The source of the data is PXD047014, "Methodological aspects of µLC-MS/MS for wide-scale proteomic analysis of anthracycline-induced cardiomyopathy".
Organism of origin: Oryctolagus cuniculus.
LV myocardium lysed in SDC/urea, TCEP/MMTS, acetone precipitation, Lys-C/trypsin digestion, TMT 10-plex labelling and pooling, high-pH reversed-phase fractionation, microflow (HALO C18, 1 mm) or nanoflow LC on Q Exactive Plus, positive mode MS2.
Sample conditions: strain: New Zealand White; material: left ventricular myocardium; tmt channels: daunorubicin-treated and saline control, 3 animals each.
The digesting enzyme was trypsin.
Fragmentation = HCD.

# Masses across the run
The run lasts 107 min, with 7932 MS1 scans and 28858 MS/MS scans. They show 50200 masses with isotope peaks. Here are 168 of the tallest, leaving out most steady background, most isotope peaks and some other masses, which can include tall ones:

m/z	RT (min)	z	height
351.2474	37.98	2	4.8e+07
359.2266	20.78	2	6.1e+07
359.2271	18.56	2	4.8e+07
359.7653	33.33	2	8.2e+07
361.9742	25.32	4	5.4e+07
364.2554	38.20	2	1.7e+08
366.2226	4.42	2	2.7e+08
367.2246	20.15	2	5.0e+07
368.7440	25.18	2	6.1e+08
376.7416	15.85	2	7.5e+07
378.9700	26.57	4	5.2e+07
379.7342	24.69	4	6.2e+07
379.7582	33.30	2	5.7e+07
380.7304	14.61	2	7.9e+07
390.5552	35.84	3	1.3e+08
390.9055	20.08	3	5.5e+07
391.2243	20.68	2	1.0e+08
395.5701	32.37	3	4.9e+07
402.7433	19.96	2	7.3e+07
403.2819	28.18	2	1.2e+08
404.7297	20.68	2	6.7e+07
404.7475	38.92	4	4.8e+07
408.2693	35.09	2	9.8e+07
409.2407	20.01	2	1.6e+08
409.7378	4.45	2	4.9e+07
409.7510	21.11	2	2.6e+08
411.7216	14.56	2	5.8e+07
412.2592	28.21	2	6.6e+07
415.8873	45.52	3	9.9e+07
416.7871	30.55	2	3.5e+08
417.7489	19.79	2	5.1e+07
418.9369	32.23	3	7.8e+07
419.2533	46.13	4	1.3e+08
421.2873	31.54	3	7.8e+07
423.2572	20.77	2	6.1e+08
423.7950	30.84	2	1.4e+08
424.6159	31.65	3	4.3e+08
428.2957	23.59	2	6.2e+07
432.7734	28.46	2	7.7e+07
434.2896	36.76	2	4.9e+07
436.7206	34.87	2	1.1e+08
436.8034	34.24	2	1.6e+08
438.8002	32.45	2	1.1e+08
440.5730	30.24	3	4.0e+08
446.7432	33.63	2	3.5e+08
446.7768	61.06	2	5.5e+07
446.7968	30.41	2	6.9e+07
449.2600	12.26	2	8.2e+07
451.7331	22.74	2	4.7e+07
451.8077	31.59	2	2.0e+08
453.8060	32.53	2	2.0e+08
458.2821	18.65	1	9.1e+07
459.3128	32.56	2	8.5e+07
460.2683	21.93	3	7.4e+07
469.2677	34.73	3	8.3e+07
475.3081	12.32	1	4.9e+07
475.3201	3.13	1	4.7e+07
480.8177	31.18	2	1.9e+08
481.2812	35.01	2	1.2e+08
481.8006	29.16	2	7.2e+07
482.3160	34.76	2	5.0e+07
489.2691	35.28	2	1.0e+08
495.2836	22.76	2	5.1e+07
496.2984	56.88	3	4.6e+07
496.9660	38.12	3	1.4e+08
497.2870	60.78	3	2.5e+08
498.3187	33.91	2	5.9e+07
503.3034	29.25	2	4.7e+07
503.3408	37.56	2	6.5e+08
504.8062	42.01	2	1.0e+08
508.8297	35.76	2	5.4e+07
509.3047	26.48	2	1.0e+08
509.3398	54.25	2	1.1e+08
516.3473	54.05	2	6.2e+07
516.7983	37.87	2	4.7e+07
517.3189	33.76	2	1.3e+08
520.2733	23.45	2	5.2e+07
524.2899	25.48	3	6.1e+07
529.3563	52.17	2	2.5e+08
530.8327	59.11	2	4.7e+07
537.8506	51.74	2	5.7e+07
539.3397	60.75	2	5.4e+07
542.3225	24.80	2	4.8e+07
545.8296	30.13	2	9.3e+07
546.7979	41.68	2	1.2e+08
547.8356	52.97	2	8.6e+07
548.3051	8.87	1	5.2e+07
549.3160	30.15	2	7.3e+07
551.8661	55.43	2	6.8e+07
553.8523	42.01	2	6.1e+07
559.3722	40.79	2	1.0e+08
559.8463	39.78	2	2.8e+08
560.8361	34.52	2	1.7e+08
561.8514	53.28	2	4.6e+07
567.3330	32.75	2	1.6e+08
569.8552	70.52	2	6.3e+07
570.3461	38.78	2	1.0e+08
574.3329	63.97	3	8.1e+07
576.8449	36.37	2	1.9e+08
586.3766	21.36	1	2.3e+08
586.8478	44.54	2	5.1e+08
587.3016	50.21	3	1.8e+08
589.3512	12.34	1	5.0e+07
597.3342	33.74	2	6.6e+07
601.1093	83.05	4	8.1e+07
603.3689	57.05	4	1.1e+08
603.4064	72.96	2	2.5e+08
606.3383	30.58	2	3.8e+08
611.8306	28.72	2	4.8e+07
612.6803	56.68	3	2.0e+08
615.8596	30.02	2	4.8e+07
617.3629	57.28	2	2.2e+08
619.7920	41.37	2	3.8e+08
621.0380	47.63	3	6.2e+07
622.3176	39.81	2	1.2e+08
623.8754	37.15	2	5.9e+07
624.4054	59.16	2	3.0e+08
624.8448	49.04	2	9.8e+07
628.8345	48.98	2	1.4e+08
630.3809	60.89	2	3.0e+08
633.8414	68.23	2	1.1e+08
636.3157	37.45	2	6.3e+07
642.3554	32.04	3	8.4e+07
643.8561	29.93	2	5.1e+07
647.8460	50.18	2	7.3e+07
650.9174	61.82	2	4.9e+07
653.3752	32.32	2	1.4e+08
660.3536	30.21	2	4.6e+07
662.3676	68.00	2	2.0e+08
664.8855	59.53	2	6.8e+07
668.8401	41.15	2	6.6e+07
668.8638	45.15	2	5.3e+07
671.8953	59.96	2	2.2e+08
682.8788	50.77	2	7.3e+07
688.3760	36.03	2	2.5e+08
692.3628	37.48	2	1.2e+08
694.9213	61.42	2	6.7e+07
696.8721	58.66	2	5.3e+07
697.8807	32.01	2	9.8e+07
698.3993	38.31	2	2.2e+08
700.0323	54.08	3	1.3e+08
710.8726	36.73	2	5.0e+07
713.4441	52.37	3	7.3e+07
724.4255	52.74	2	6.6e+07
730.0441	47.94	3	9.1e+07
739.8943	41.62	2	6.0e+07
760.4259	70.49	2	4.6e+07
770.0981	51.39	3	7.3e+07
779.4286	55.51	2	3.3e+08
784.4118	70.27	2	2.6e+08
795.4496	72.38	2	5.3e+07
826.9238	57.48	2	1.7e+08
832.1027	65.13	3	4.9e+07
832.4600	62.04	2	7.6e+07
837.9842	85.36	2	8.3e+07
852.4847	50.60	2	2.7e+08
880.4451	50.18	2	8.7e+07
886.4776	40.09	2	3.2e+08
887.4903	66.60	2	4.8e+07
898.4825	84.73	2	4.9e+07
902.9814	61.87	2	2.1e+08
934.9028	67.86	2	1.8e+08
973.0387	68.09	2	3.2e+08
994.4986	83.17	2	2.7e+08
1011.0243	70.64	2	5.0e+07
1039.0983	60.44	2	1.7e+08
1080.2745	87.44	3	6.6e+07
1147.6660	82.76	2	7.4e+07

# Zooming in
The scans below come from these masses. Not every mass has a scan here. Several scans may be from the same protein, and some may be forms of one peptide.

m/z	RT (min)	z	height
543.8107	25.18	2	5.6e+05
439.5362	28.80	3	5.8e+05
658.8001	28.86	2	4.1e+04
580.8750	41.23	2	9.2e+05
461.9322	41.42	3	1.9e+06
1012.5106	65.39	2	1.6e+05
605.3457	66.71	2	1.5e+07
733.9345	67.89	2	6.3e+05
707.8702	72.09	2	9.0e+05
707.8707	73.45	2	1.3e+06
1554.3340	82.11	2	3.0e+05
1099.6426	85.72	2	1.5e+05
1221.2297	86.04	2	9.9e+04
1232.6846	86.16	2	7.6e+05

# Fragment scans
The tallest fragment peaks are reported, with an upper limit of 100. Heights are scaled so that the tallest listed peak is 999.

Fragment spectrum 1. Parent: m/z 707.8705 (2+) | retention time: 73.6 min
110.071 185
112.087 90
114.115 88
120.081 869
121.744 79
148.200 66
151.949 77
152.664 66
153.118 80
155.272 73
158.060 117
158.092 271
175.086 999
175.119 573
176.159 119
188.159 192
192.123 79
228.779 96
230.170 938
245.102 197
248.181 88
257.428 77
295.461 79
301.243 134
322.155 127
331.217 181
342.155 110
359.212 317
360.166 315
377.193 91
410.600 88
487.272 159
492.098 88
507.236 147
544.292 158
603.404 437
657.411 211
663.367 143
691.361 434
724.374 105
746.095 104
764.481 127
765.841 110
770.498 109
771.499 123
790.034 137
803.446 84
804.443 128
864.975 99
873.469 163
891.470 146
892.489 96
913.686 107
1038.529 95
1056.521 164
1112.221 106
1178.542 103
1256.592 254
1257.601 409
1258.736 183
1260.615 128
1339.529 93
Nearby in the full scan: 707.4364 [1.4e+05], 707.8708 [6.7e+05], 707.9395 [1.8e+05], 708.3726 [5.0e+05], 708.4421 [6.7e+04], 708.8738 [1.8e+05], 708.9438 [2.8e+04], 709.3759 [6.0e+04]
Peaks accounted for: Imm-R-NH3 = 112.087 | Imm-F = 120.081 | y1-NH3 = 158.092 | y1 = 175.119 | whole tag = 230.170 | a1 = 331.217 | b1 = 359.212 | y2-NH3 = 360.166 | y2 = 377.193 | b2 = 487.272 | y3-NH3 = 507.236 | b3 = 544.292 | a4 = 663.367 | b4 = 691.361 | y5 = 724.374 | b5 = 804.443 | b6-H2O = 873.469 | b6 = 891.470 | y8 = 1056.521
Proposed peptide: [TMT6plex]-EQGFLSFW[Oxidation]R, 0.90
Source protein: ADP/ATP translocase 1 (SLC25A4, O46373)

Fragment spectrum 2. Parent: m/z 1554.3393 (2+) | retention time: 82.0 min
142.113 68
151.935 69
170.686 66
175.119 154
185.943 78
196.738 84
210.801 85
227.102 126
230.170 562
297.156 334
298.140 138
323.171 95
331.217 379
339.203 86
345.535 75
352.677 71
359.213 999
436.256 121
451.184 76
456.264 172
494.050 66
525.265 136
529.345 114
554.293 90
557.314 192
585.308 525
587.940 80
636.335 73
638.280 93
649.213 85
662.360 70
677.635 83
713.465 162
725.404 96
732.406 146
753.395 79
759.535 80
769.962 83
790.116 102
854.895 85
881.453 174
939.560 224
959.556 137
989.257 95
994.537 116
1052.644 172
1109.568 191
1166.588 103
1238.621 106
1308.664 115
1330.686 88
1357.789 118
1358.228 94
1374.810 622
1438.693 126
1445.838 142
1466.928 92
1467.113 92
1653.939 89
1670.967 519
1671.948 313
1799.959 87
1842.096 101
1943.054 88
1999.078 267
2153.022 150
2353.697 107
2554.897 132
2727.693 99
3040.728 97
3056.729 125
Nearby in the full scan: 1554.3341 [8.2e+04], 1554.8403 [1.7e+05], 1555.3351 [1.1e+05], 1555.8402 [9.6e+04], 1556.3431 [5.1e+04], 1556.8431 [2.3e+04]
Peaks accounted for: y1 = 175.119 | internal-PE = 227.102 | whole tag = 230.170 | internal-PAQ = 297.156 | internal-EPA = 298.140 | internal-PPQ = 323.171 | a1 = 331.217 | internal-PQL = 339.203 | b1 = 359.213 | internal-PPQL = 436.256 | b2 = 456.264 | internal-PAQIN[Deamidated] = 525.265 | y4 = 529.345 | a3 = 557.314 | b3 = 585.308 | internal-PEPAQI = 636.335 | y6 = 713.465 | a5 = 725.404 | b5 = 753.395 | b6 = 881.453 | y8 = 939.560 | b7 = 994.537 | y9 = 1052.644 | b8 = 1109.568 | b9 = 1166.588 | b11 = 1308.664 | y12-NH3 = 1357.789 | y12 = 1374.810 | y13 = 1445.838 | y16-NH3 = 1653.939 | y16 = 1670.967 | y20 = 1999.078
Proposed peptide: [TMT6plex]-EPEPAQIN[Deamidated]GAAEPGAAPPQLPEALLLQR, 0.50 or [TMT6plex]-EPEPAQLN[Deamidated]GAAEPGAAPPQLPEALLLQR, 0.50
Source protein: Alpha-1-syntrophin (SNTA1, Q28626)

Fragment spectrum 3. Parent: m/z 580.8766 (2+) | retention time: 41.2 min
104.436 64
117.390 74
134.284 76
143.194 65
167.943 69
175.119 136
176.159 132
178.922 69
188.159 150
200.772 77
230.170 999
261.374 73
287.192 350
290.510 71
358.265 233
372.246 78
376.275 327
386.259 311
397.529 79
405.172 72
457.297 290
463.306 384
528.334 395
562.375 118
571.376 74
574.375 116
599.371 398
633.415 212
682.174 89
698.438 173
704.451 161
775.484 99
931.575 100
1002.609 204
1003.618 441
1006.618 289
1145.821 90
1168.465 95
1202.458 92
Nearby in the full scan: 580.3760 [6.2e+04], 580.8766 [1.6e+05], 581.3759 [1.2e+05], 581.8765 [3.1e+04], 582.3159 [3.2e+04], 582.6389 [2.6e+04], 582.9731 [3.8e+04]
Peaks accounted for: whole tag = 230.170 | b1 = 287.192 | a2 = 358.265 | y1 = 376.275 | b2 = 386.259 | b3 = 457.297 | y2 = 463.306 | b4 = 528.334 | y3 = 562.375 | a5 = 571.376 | b5 = 599.371 | y4 = 633.415 | b6 = 698.438 | y5 = 704.451 | y6 = 775.484
Proposed peptide: [TMT6plex]-GVAAAVSK[TMT6plex], 0.99
Source protein: ADP/ATP translocase 1 (SLC25A4, O46373)

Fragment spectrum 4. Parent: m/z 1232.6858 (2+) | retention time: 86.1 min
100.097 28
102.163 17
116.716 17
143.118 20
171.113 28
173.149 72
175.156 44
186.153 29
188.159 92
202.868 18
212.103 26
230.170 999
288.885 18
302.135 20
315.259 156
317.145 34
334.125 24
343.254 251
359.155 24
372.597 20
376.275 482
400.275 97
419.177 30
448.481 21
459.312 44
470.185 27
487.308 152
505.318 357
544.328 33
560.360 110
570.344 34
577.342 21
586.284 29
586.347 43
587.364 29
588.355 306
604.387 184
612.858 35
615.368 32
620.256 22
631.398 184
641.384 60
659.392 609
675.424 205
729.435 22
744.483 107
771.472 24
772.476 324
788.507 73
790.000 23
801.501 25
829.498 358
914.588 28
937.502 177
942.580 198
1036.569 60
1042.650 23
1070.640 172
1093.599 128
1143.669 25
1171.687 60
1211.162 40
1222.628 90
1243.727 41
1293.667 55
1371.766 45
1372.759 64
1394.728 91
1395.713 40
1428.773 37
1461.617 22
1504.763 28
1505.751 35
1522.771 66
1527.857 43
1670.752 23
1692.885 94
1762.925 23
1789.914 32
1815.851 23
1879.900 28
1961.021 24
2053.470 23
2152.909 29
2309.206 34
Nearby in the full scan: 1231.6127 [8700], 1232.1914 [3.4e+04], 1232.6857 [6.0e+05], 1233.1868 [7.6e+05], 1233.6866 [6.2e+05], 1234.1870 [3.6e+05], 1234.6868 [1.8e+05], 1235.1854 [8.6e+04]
Peaks accounted for: internal-IG-CO = 143.118 | internal-IG = 171.113 | whole tag = 230.170 | internal-TAE = 302.135 | a1 = 315.259 | internal-GSTA = 317.145 | internal-C[Methylthio]LA = 334.125 | b1 = 343.254 | internal-TAEG = 359.155 | y1 = 376.275 | b2 = 400.275 | internal-GVC[Methylthio]L = 419.177 | a3 = 459.312 | b3 = 487.308 | y2 = 505.318 | a4 = 560.360 | b4-H2O = 570.344 | y3-NH3 = 587.364 | b4 = 588.355 | y3 = 604.387 | a5 = 631.398 | b5-H2O = 641.384 | b5 = 659.392 | y4 = 675.424 | a6 = 744.483 | b6 = 772.476 | y5 = 788.507 | a7 = 801.501 | b7 = 829.498 | a8 = 914.588 | y6 = 937.502 | b8 = 942.580 | y7 = 1036.569 | a9 = 1042.650 | b9 = 1070.640 | y8 = 1093.599 | b10 = 1171.687 | y9 = 1222.628 | y10 = 1293.667 | b12 = 1371.766 | b12 M+1 = 1372.759 | y11 = 1394.728 | y12-H2O = 1504.763 | y12-NH3 = 1505.751 | y12 = 1522.771 | b14 = 1527.857 | y14 = 1692.885 | y17-NH3 = 1961.021
Proposed peptide: [TMT6plex]-LGSTAIGIQTAEGVC[Methylthio]LAVEK[TMT6plex], 0.99
Source protein: Proteasome subunit alpha type (PSMA5, G1T670)

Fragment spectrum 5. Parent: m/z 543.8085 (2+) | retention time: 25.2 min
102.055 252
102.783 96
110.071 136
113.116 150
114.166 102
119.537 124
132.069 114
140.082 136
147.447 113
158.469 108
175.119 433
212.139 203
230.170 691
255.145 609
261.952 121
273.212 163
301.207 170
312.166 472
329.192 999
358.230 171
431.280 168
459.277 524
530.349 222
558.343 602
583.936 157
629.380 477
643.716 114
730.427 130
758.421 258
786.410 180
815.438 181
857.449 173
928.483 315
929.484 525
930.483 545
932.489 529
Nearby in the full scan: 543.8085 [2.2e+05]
Peaks accounted for: Imm-E = 102.055 | y1 = 175.119 | whole tag = 230.170 | y2-NH3 = 255.145 | a1 = 273.212 | b1 = 301.207 | y3-NH3 = 312.166 | y3 = 329.192 | b2 = 358.230 | a3 = 431.280 | b3 = 459.277 | a4 = 530.349 | b4 = 558.343 | b5 = 629.380 | a6 = 730.427 | b6 = 758.421 | y8 = 786.410 | b7 = 815.438
Proposed peptide: [TMT6plex]-AGTVAEGPR, 0.99
Source protein: CDC42 effector protein 1 (CDC42EP1, G1TLM2)

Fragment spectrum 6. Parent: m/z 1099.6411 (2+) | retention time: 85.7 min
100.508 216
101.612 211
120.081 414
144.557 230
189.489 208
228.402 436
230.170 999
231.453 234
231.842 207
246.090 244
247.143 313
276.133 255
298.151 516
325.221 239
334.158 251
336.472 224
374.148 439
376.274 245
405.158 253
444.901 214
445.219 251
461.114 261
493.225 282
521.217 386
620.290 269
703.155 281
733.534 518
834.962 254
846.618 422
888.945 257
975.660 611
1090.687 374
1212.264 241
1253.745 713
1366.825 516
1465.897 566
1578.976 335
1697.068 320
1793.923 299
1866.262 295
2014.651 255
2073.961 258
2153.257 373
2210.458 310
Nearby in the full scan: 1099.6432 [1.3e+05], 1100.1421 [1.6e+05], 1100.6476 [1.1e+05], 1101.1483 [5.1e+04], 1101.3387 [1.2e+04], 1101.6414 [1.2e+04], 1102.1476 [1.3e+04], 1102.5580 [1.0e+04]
Peaks accounted for: Imm-F = 120.081 | whole tag = 230.170 | b3 = 246.090 | internal-FV = 247.143 | internal-GAF = 276.133 | b5 = 374.148 | y1 = 376.274 | a6 = 493.225 | b6 = 521.217 | b7 = 620.290 | y2 = 733.534 | y3 = 846.618 | y4 = 975.660 | y5 = 1090.687 | y6 = 1253.745 | y7 = 1366.825 | y8 = 1465.897 | y9 = 1578.976
Proposed peptide: GMGGAFVLVLYDEIK[TMT6plex]K[TMT6plex], 0.99
Source protein: ADP/ATP translocase 1 (SLC25A4, O46373)

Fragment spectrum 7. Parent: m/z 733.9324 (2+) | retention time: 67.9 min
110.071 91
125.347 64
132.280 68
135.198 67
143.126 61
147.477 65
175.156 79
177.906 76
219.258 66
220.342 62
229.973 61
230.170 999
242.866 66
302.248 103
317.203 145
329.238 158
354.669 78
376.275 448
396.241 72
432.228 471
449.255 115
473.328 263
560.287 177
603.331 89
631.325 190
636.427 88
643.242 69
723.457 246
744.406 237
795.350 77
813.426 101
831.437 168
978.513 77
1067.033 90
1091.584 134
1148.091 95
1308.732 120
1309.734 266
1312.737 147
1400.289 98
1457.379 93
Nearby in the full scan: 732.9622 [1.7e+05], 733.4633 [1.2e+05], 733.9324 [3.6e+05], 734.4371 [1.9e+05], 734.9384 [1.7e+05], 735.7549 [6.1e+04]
Peaks accounted for: whole tag = 230.170 | b1 = 317.203 | y1 = 376.275 | b2 = 432.228 | b3 = 560.287 | a4 = 603.331 | b4 = 631.325 | y3 = 636.427 | y4 = 723.457 | b5 = 744.406 | b6-H2O = 813.426 | b6 = 831.437 | b7 = 978.513 | b8 = 1091.584
Proposed peptide: [TMT6plex]-SDQALSFLK[TMT6plex], 0.99
Source protein: ADP/ATP translocase 1 (SLC25A4, O46373)

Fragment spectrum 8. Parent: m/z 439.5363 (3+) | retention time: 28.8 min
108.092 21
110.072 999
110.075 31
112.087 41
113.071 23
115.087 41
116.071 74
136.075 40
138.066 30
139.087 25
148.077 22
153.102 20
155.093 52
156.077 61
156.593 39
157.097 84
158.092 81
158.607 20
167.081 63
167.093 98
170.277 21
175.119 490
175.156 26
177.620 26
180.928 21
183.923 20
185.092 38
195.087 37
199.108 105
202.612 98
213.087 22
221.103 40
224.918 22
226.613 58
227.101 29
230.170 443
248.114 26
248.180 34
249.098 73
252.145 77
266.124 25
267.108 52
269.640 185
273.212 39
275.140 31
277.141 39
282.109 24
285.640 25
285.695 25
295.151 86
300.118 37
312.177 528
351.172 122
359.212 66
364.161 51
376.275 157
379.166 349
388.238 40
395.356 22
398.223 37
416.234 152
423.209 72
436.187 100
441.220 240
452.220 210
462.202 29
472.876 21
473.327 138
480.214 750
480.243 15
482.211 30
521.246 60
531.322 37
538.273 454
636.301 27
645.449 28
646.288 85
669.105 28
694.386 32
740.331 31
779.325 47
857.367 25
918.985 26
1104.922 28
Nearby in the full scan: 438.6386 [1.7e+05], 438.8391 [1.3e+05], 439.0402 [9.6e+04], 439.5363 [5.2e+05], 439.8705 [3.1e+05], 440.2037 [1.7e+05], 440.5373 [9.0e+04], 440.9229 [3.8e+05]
Peaks accounted for: Imm-H = 110.072 | Imm-R-NH3 = 112.087 | y2-NH3(2+) = 148.077 | y2(2+) = 156.593 | internal-PS-CO = 157.097 | y1-NH3 = 158.092 | internal-PS-H2O = 167.081 | y1 = 175.119 | internal-PS = 185.092 | internal-TP = 199.108 | internal-DP = 213.087 | internal-PE = 227.101 | whole tag = 230.170 | internal-EH-H2O = 249.098 | internal-EH = 267.108 | y4(2+) = 269.640 | internal-PSD-H2O = 282.109 | y2-NH3 = 295.151 | internal-PSD = 300.118 | y2 = 312.177 | a1 = 351.172 | internal-PEH = 364.161 | b1 = 379.166 | y3-H2O = 423.209 | y3 = 441.220 | a2 = 452.220 | b2-H2O = 462.202 | b2 = 480.214 | y4-NH3 = 521.246 | y4 = 538.273 | b4-H2O = 646.288 | y6 = 740.331 | b5 = 779.325
Proposed peptide: [TMT6plex]-C[Methylthio]TPSDPEHR, 0.99
Source protein: Alpha-1-syntrophin (SNTA1, Q28626)

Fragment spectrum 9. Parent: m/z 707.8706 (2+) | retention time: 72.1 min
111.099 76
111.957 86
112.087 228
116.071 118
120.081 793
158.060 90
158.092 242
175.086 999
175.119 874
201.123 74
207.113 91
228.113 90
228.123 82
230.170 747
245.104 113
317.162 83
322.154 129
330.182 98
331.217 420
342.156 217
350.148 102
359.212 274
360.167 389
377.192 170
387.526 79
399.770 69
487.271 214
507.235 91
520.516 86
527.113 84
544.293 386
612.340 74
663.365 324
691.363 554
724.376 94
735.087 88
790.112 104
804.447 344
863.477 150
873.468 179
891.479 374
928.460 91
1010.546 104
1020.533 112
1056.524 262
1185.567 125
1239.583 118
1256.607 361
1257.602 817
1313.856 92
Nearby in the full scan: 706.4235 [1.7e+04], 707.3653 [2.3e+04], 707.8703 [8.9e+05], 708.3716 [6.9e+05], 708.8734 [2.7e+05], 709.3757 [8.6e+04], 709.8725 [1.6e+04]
Same precursor as scan 1, but 2 min earlier. The peaks in common include scan 1's b3, b4, b5, b6, y1, y2, y5 and y8.
Peaks accounted for: Imm-R-NH3 = 112.087 | Imm-F = 120.081 | y1-NH3 = 158.092 | y1 = 175.119 | internal-LS = 201.123 | whole tag = 230.170 | internal-FW[Oxidation]-CO = 322.154 | a1 = 331.217 | internal-FW[Oxidation] = 350.148 | b1 = 359.212 | y2-NH3 = 360.167 | y2 = 377.192 | b2 = 487.271 | y3-NH3 = 507.235 | b3 = 544.293 | a4 = 663.365 | b4 = 691.363 | y5 = 724.376 | b5 = 804.447 | a6 = 863.477 | b6-H2O = 873.468 | b6 = 891.479 | y7 = 928.460 | b7-H2O = 1020.533 | y8 = 1056.524
Proposed peptide: [TMT6plex]-EQGFLSFW[Oxidation]R, 0.90
Source protein: ADP/ATP translocase 1 (SLC25A4, O46373)

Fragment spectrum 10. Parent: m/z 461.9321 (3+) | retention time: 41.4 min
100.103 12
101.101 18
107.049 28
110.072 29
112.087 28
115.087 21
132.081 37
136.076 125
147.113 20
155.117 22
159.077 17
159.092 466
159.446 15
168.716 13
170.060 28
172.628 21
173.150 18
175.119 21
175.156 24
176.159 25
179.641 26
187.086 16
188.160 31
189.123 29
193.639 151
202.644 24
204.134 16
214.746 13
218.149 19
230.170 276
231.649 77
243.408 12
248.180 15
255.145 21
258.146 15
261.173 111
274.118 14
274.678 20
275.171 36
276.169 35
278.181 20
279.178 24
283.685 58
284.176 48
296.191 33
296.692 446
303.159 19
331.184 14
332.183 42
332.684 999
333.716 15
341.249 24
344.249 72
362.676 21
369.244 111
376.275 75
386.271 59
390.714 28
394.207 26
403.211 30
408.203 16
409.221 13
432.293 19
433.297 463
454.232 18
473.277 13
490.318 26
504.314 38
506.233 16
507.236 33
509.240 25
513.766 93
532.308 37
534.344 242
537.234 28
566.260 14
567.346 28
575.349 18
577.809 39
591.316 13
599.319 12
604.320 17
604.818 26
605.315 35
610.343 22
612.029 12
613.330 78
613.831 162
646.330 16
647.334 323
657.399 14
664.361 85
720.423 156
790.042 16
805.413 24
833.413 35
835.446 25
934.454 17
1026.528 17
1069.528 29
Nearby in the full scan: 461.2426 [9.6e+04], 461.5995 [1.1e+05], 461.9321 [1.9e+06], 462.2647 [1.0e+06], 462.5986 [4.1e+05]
Peaks accounted for: Imm-R-NH3 = 112.087 | Imm-Y = 136.076 | internal-TG = 159.077 | Imm-W = 159.092 | b1(2+) = 193.639 | whole tag = 230.170 | b2(2+) = 275.171 | b3(2+) = 332.684 | y1 = 376.275 | b1 = 386.271 | y5-H2O(2+) = 409.221 | y2 = 433.297 | b2-NH3 = 532.308 | y3 = 534.344 | b3-NH3 = 647.334 | b3 = 664.361 | y4 = 720.423 | b4-NH3 = 833.413 | y5 = 835.446 | b5-NH3 = 934.454
Proposed peptide: [TMT6plex]-RYDWTGK[TMT6plex], 0.99
Source protein: Frataxin, mitochondrial (FXN, G1T8N8)

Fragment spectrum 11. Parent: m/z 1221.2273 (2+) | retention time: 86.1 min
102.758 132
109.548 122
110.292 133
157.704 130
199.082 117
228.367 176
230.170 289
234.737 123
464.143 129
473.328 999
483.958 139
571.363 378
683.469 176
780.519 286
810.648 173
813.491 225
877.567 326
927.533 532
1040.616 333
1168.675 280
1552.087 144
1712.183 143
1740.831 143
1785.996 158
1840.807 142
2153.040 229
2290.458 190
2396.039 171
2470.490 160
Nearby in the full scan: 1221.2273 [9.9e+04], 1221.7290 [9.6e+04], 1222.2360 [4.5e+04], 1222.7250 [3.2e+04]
Peaks accounted for: whole tag = 230.170 | y2 = 473.328 | b3 = 571.363 | y4 = 683.469 | y5 = 780.519 | b5 = 813.491 | y6 = 877.567 | b6 = 927.533 | b7 = 1040.616 | b8 = 1168.675
Proposed peptide: [TMT6plex]-LLDLENIQIPDAPPPIPK[TMT6plex], 0.99
Source protein: Engulfment and cell motility 1 (ELMO1, G1SJE4)

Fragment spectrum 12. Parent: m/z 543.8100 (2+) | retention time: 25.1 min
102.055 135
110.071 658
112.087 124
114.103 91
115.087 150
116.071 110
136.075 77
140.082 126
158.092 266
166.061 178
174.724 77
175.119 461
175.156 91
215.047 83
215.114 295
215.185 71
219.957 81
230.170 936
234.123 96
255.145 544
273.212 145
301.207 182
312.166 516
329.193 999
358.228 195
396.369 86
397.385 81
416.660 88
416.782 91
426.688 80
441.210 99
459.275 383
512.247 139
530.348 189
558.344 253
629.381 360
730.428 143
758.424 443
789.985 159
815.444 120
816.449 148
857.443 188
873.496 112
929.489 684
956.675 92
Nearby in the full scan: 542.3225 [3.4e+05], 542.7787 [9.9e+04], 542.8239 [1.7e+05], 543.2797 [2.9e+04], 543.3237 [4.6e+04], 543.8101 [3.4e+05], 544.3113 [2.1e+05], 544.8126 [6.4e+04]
Same precursor as scan 5 and at about the same time. The peaks in common include scan 5's b2, b3, b4, b5, b6, b7, y1 and y3.
Peaks accounted for: Imm-E = 102.055 | Imm-R-NH3 = 112.087 | y1-NH3 = 158.092 | y1 = 175.119 | whole tag = 230.170 | y2-NH3 = 255.145 | a1 = 273.212 | b1 = 301.207 | y3-NH3 = 312.166 | y3 = 329.193 | b2 = 358.228 | y4-NH3 = 441.210 | b3 = 459.275 | y5-NH3 = 512.247 | a4 = 530.348 | b4 = 558.344 | b5 = 629.381 | a6 = 730.428 | b6 = 758.424 | b7 = 815.444
Proposed peptide: [TMT6plex]-AGTVAEGPR, 0.99
Source protein: CDC42 effector protein 1 (CDC42EP1, G1TLM2)

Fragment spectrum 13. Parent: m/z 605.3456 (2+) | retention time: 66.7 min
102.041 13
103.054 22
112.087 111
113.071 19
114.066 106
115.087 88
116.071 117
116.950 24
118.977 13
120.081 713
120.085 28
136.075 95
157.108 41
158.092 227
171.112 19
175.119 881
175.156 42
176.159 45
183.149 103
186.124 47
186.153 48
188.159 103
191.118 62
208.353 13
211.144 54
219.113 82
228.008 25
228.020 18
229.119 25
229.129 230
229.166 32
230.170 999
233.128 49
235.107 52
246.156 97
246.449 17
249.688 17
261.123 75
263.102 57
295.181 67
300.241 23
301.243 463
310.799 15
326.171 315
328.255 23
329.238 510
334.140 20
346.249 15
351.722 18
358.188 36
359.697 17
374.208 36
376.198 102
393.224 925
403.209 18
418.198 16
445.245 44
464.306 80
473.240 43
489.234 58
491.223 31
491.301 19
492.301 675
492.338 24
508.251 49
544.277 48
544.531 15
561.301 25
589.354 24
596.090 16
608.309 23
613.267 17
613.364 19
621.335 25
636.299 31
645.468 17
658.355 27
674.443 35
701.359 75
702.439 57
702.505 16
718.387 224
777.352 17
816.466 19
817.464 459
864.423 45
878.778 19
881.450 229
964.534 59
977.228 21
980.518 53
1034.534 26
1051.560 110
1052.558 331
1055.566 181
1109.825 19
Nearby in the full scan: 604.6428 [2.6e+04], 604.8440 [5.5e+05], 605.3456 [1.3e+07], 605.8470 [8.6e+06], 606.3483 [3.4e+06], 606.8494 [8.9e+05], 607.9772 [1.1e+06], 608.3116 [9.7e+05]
Peaks accounted for: Imm-R-NH3 = 112.087 | Imm-F = 120.081 | Imm-Y = 136.075 | y1-H2O = 157.108 | y1-NH3 = 158.092 | y1 = 175.119 | internal-PL-CO = 183.149 | internal-FA-CO = 191.118 | internal-PL = 211.144 | internal-FA = 219.113 | internal-LD = 229.119 | y2-NH3 = 229.129 | whole tag = 230.170 | internal-YP-CO = 233.128 | internal-DF-CO = 235.107 | y2 = 246.156 | internal-YP = 261.123 | internal-DF = 263.102 | a1 = 301.243 | internal-PLD = 326.171 | b1 = 329.238 | internal-DFA = 334.140 | y6(2+) = 359.697 | internal-YPL = 374.208 | y3-NH3 = 376.198 | y3 = 393.224 | a2 = 464.306 | internal-PLDF = 473.240 | internal-YPLD = 489.234 | y4-NH3 = 491.223 | b2 = 492.301 | y4 = 508.251 | internal-PLDFA = 544.277 | b3 = 589.354 | y5 = 621.335 | a4 = 674.443 | y6-NH3 = 701.359 | b4 = 702.439 | y6 = 718.387 | b5 = 817.464 | y7-NH3 = 864.423 | y7 = 881.450 | b6 = 964.534
Proposed peptide: [TMT6plex]-VYPLDFAR, 0.99
Source protein: ADP/ATP translocase 1 (SLC25A4, O46373)

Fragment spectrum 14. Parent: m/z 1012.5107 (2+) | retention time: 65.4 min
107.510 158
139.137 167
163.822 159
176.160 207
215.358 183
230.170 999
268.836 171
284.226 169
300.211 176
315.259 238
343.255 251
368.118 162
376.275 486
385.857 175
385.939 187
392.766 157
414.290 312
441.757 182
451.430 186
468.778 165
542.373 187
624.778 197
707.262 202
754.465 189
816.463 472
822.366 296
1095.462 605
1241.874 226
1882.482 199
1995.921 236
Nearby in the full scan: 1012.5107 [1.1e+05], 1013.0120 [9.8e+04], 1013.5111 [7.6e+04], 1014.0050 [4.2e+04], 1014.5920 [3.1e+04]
Peaks accounted for: whole tag = 230.170 | a1 = 315.259 | b1 = 343.255 | y1 = 376.275 | b2 = 414.290 | y5 = 816.463 | b6 = 822.366 | b9 = 1095.462
Proposed peptide: [TMT6plex]-LASGC[Methylthio]DGSEIPDEVK[TMT6plex], 0.90
Source protein: non-specific serine/threonine protein kinase (STK39, G1TEM4)

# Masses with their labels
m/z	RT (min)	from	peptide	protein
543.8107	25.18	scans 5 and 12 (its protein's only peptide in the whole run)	[TMT6plex]-AGTVAEGPR	CDC42EP1 (rests on one peptide)
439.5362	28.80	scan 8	[TMT6plex]-C[Methylthio]TPSDPEHR	SNTA1
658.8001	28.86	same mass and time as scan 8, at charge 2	[TMT6plex]-C[Methylthio]TPSDPEHR	SNTA1
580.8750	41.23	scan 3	[TMT6plex]-GVAAAVSK[TMT6plex]	SLC25A4
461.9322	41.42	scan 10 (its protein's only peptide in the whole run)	[TMT6plex]-RYDWTGK[TMT6plex]	FXN (rests on one peptide)
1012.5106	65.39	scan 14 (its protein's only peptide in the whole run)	[TMT6plex]-LASGC[Methylthio]DGSEIPDEVK[TMT6plex]	STK39 (rests on one peptide)
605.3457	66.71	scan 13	[TMT6plex]-VYPLDFAR	SLC25A4
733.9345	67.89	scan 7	[TMT6plex]-SDQALSFLK[TMT6plex]	SLC25A4
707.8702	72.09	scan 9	[TMT6plex]-EQGFLSFW[Oxidation]R	SLC25A4
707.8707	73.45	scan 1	[TMT6plex]-EQGFLSFW[Oxidation]R	SLC25A4
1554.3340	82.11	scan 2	[TMT6plex]-EPEPAQIN[Deamidated]GAAEPGAAPPQLPEALLLQR (I or L uncertain)	SNTA1
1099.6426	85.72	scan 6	GMGGAFVLVLYDEIK[TMT6plex]K[TMT6plex]	SLC25A4
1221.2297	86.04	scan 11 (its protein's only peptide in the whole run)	[TMT6plex]-LLDLENIQIPDAPPPIPK[TMT6plex]	ELMO1 (rests on one peptide)
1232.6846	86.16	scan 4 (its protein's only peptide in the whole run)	[TMT6plex]-LGSTAIGIQTAEGVC[Methylthio]LAVEK[TMT6plex]	PSMA5 (rests on one peptide)

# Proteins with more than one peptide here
- Scans 1, 3, 6, 7, 9 and 13: 5 peptides of ADP/ATP translocase 1 (SLC25A4, O46373). These scans cover residues 2-10, 16-23, 64-72, 131-138 and 281-296 of its 298 residues.
- Scans 2 and 8: 2 peptides of Alpha-1-syntrophin (SNTA1, Q28626). These scans cover residues 58-85 and 226-234 of its 505 residues.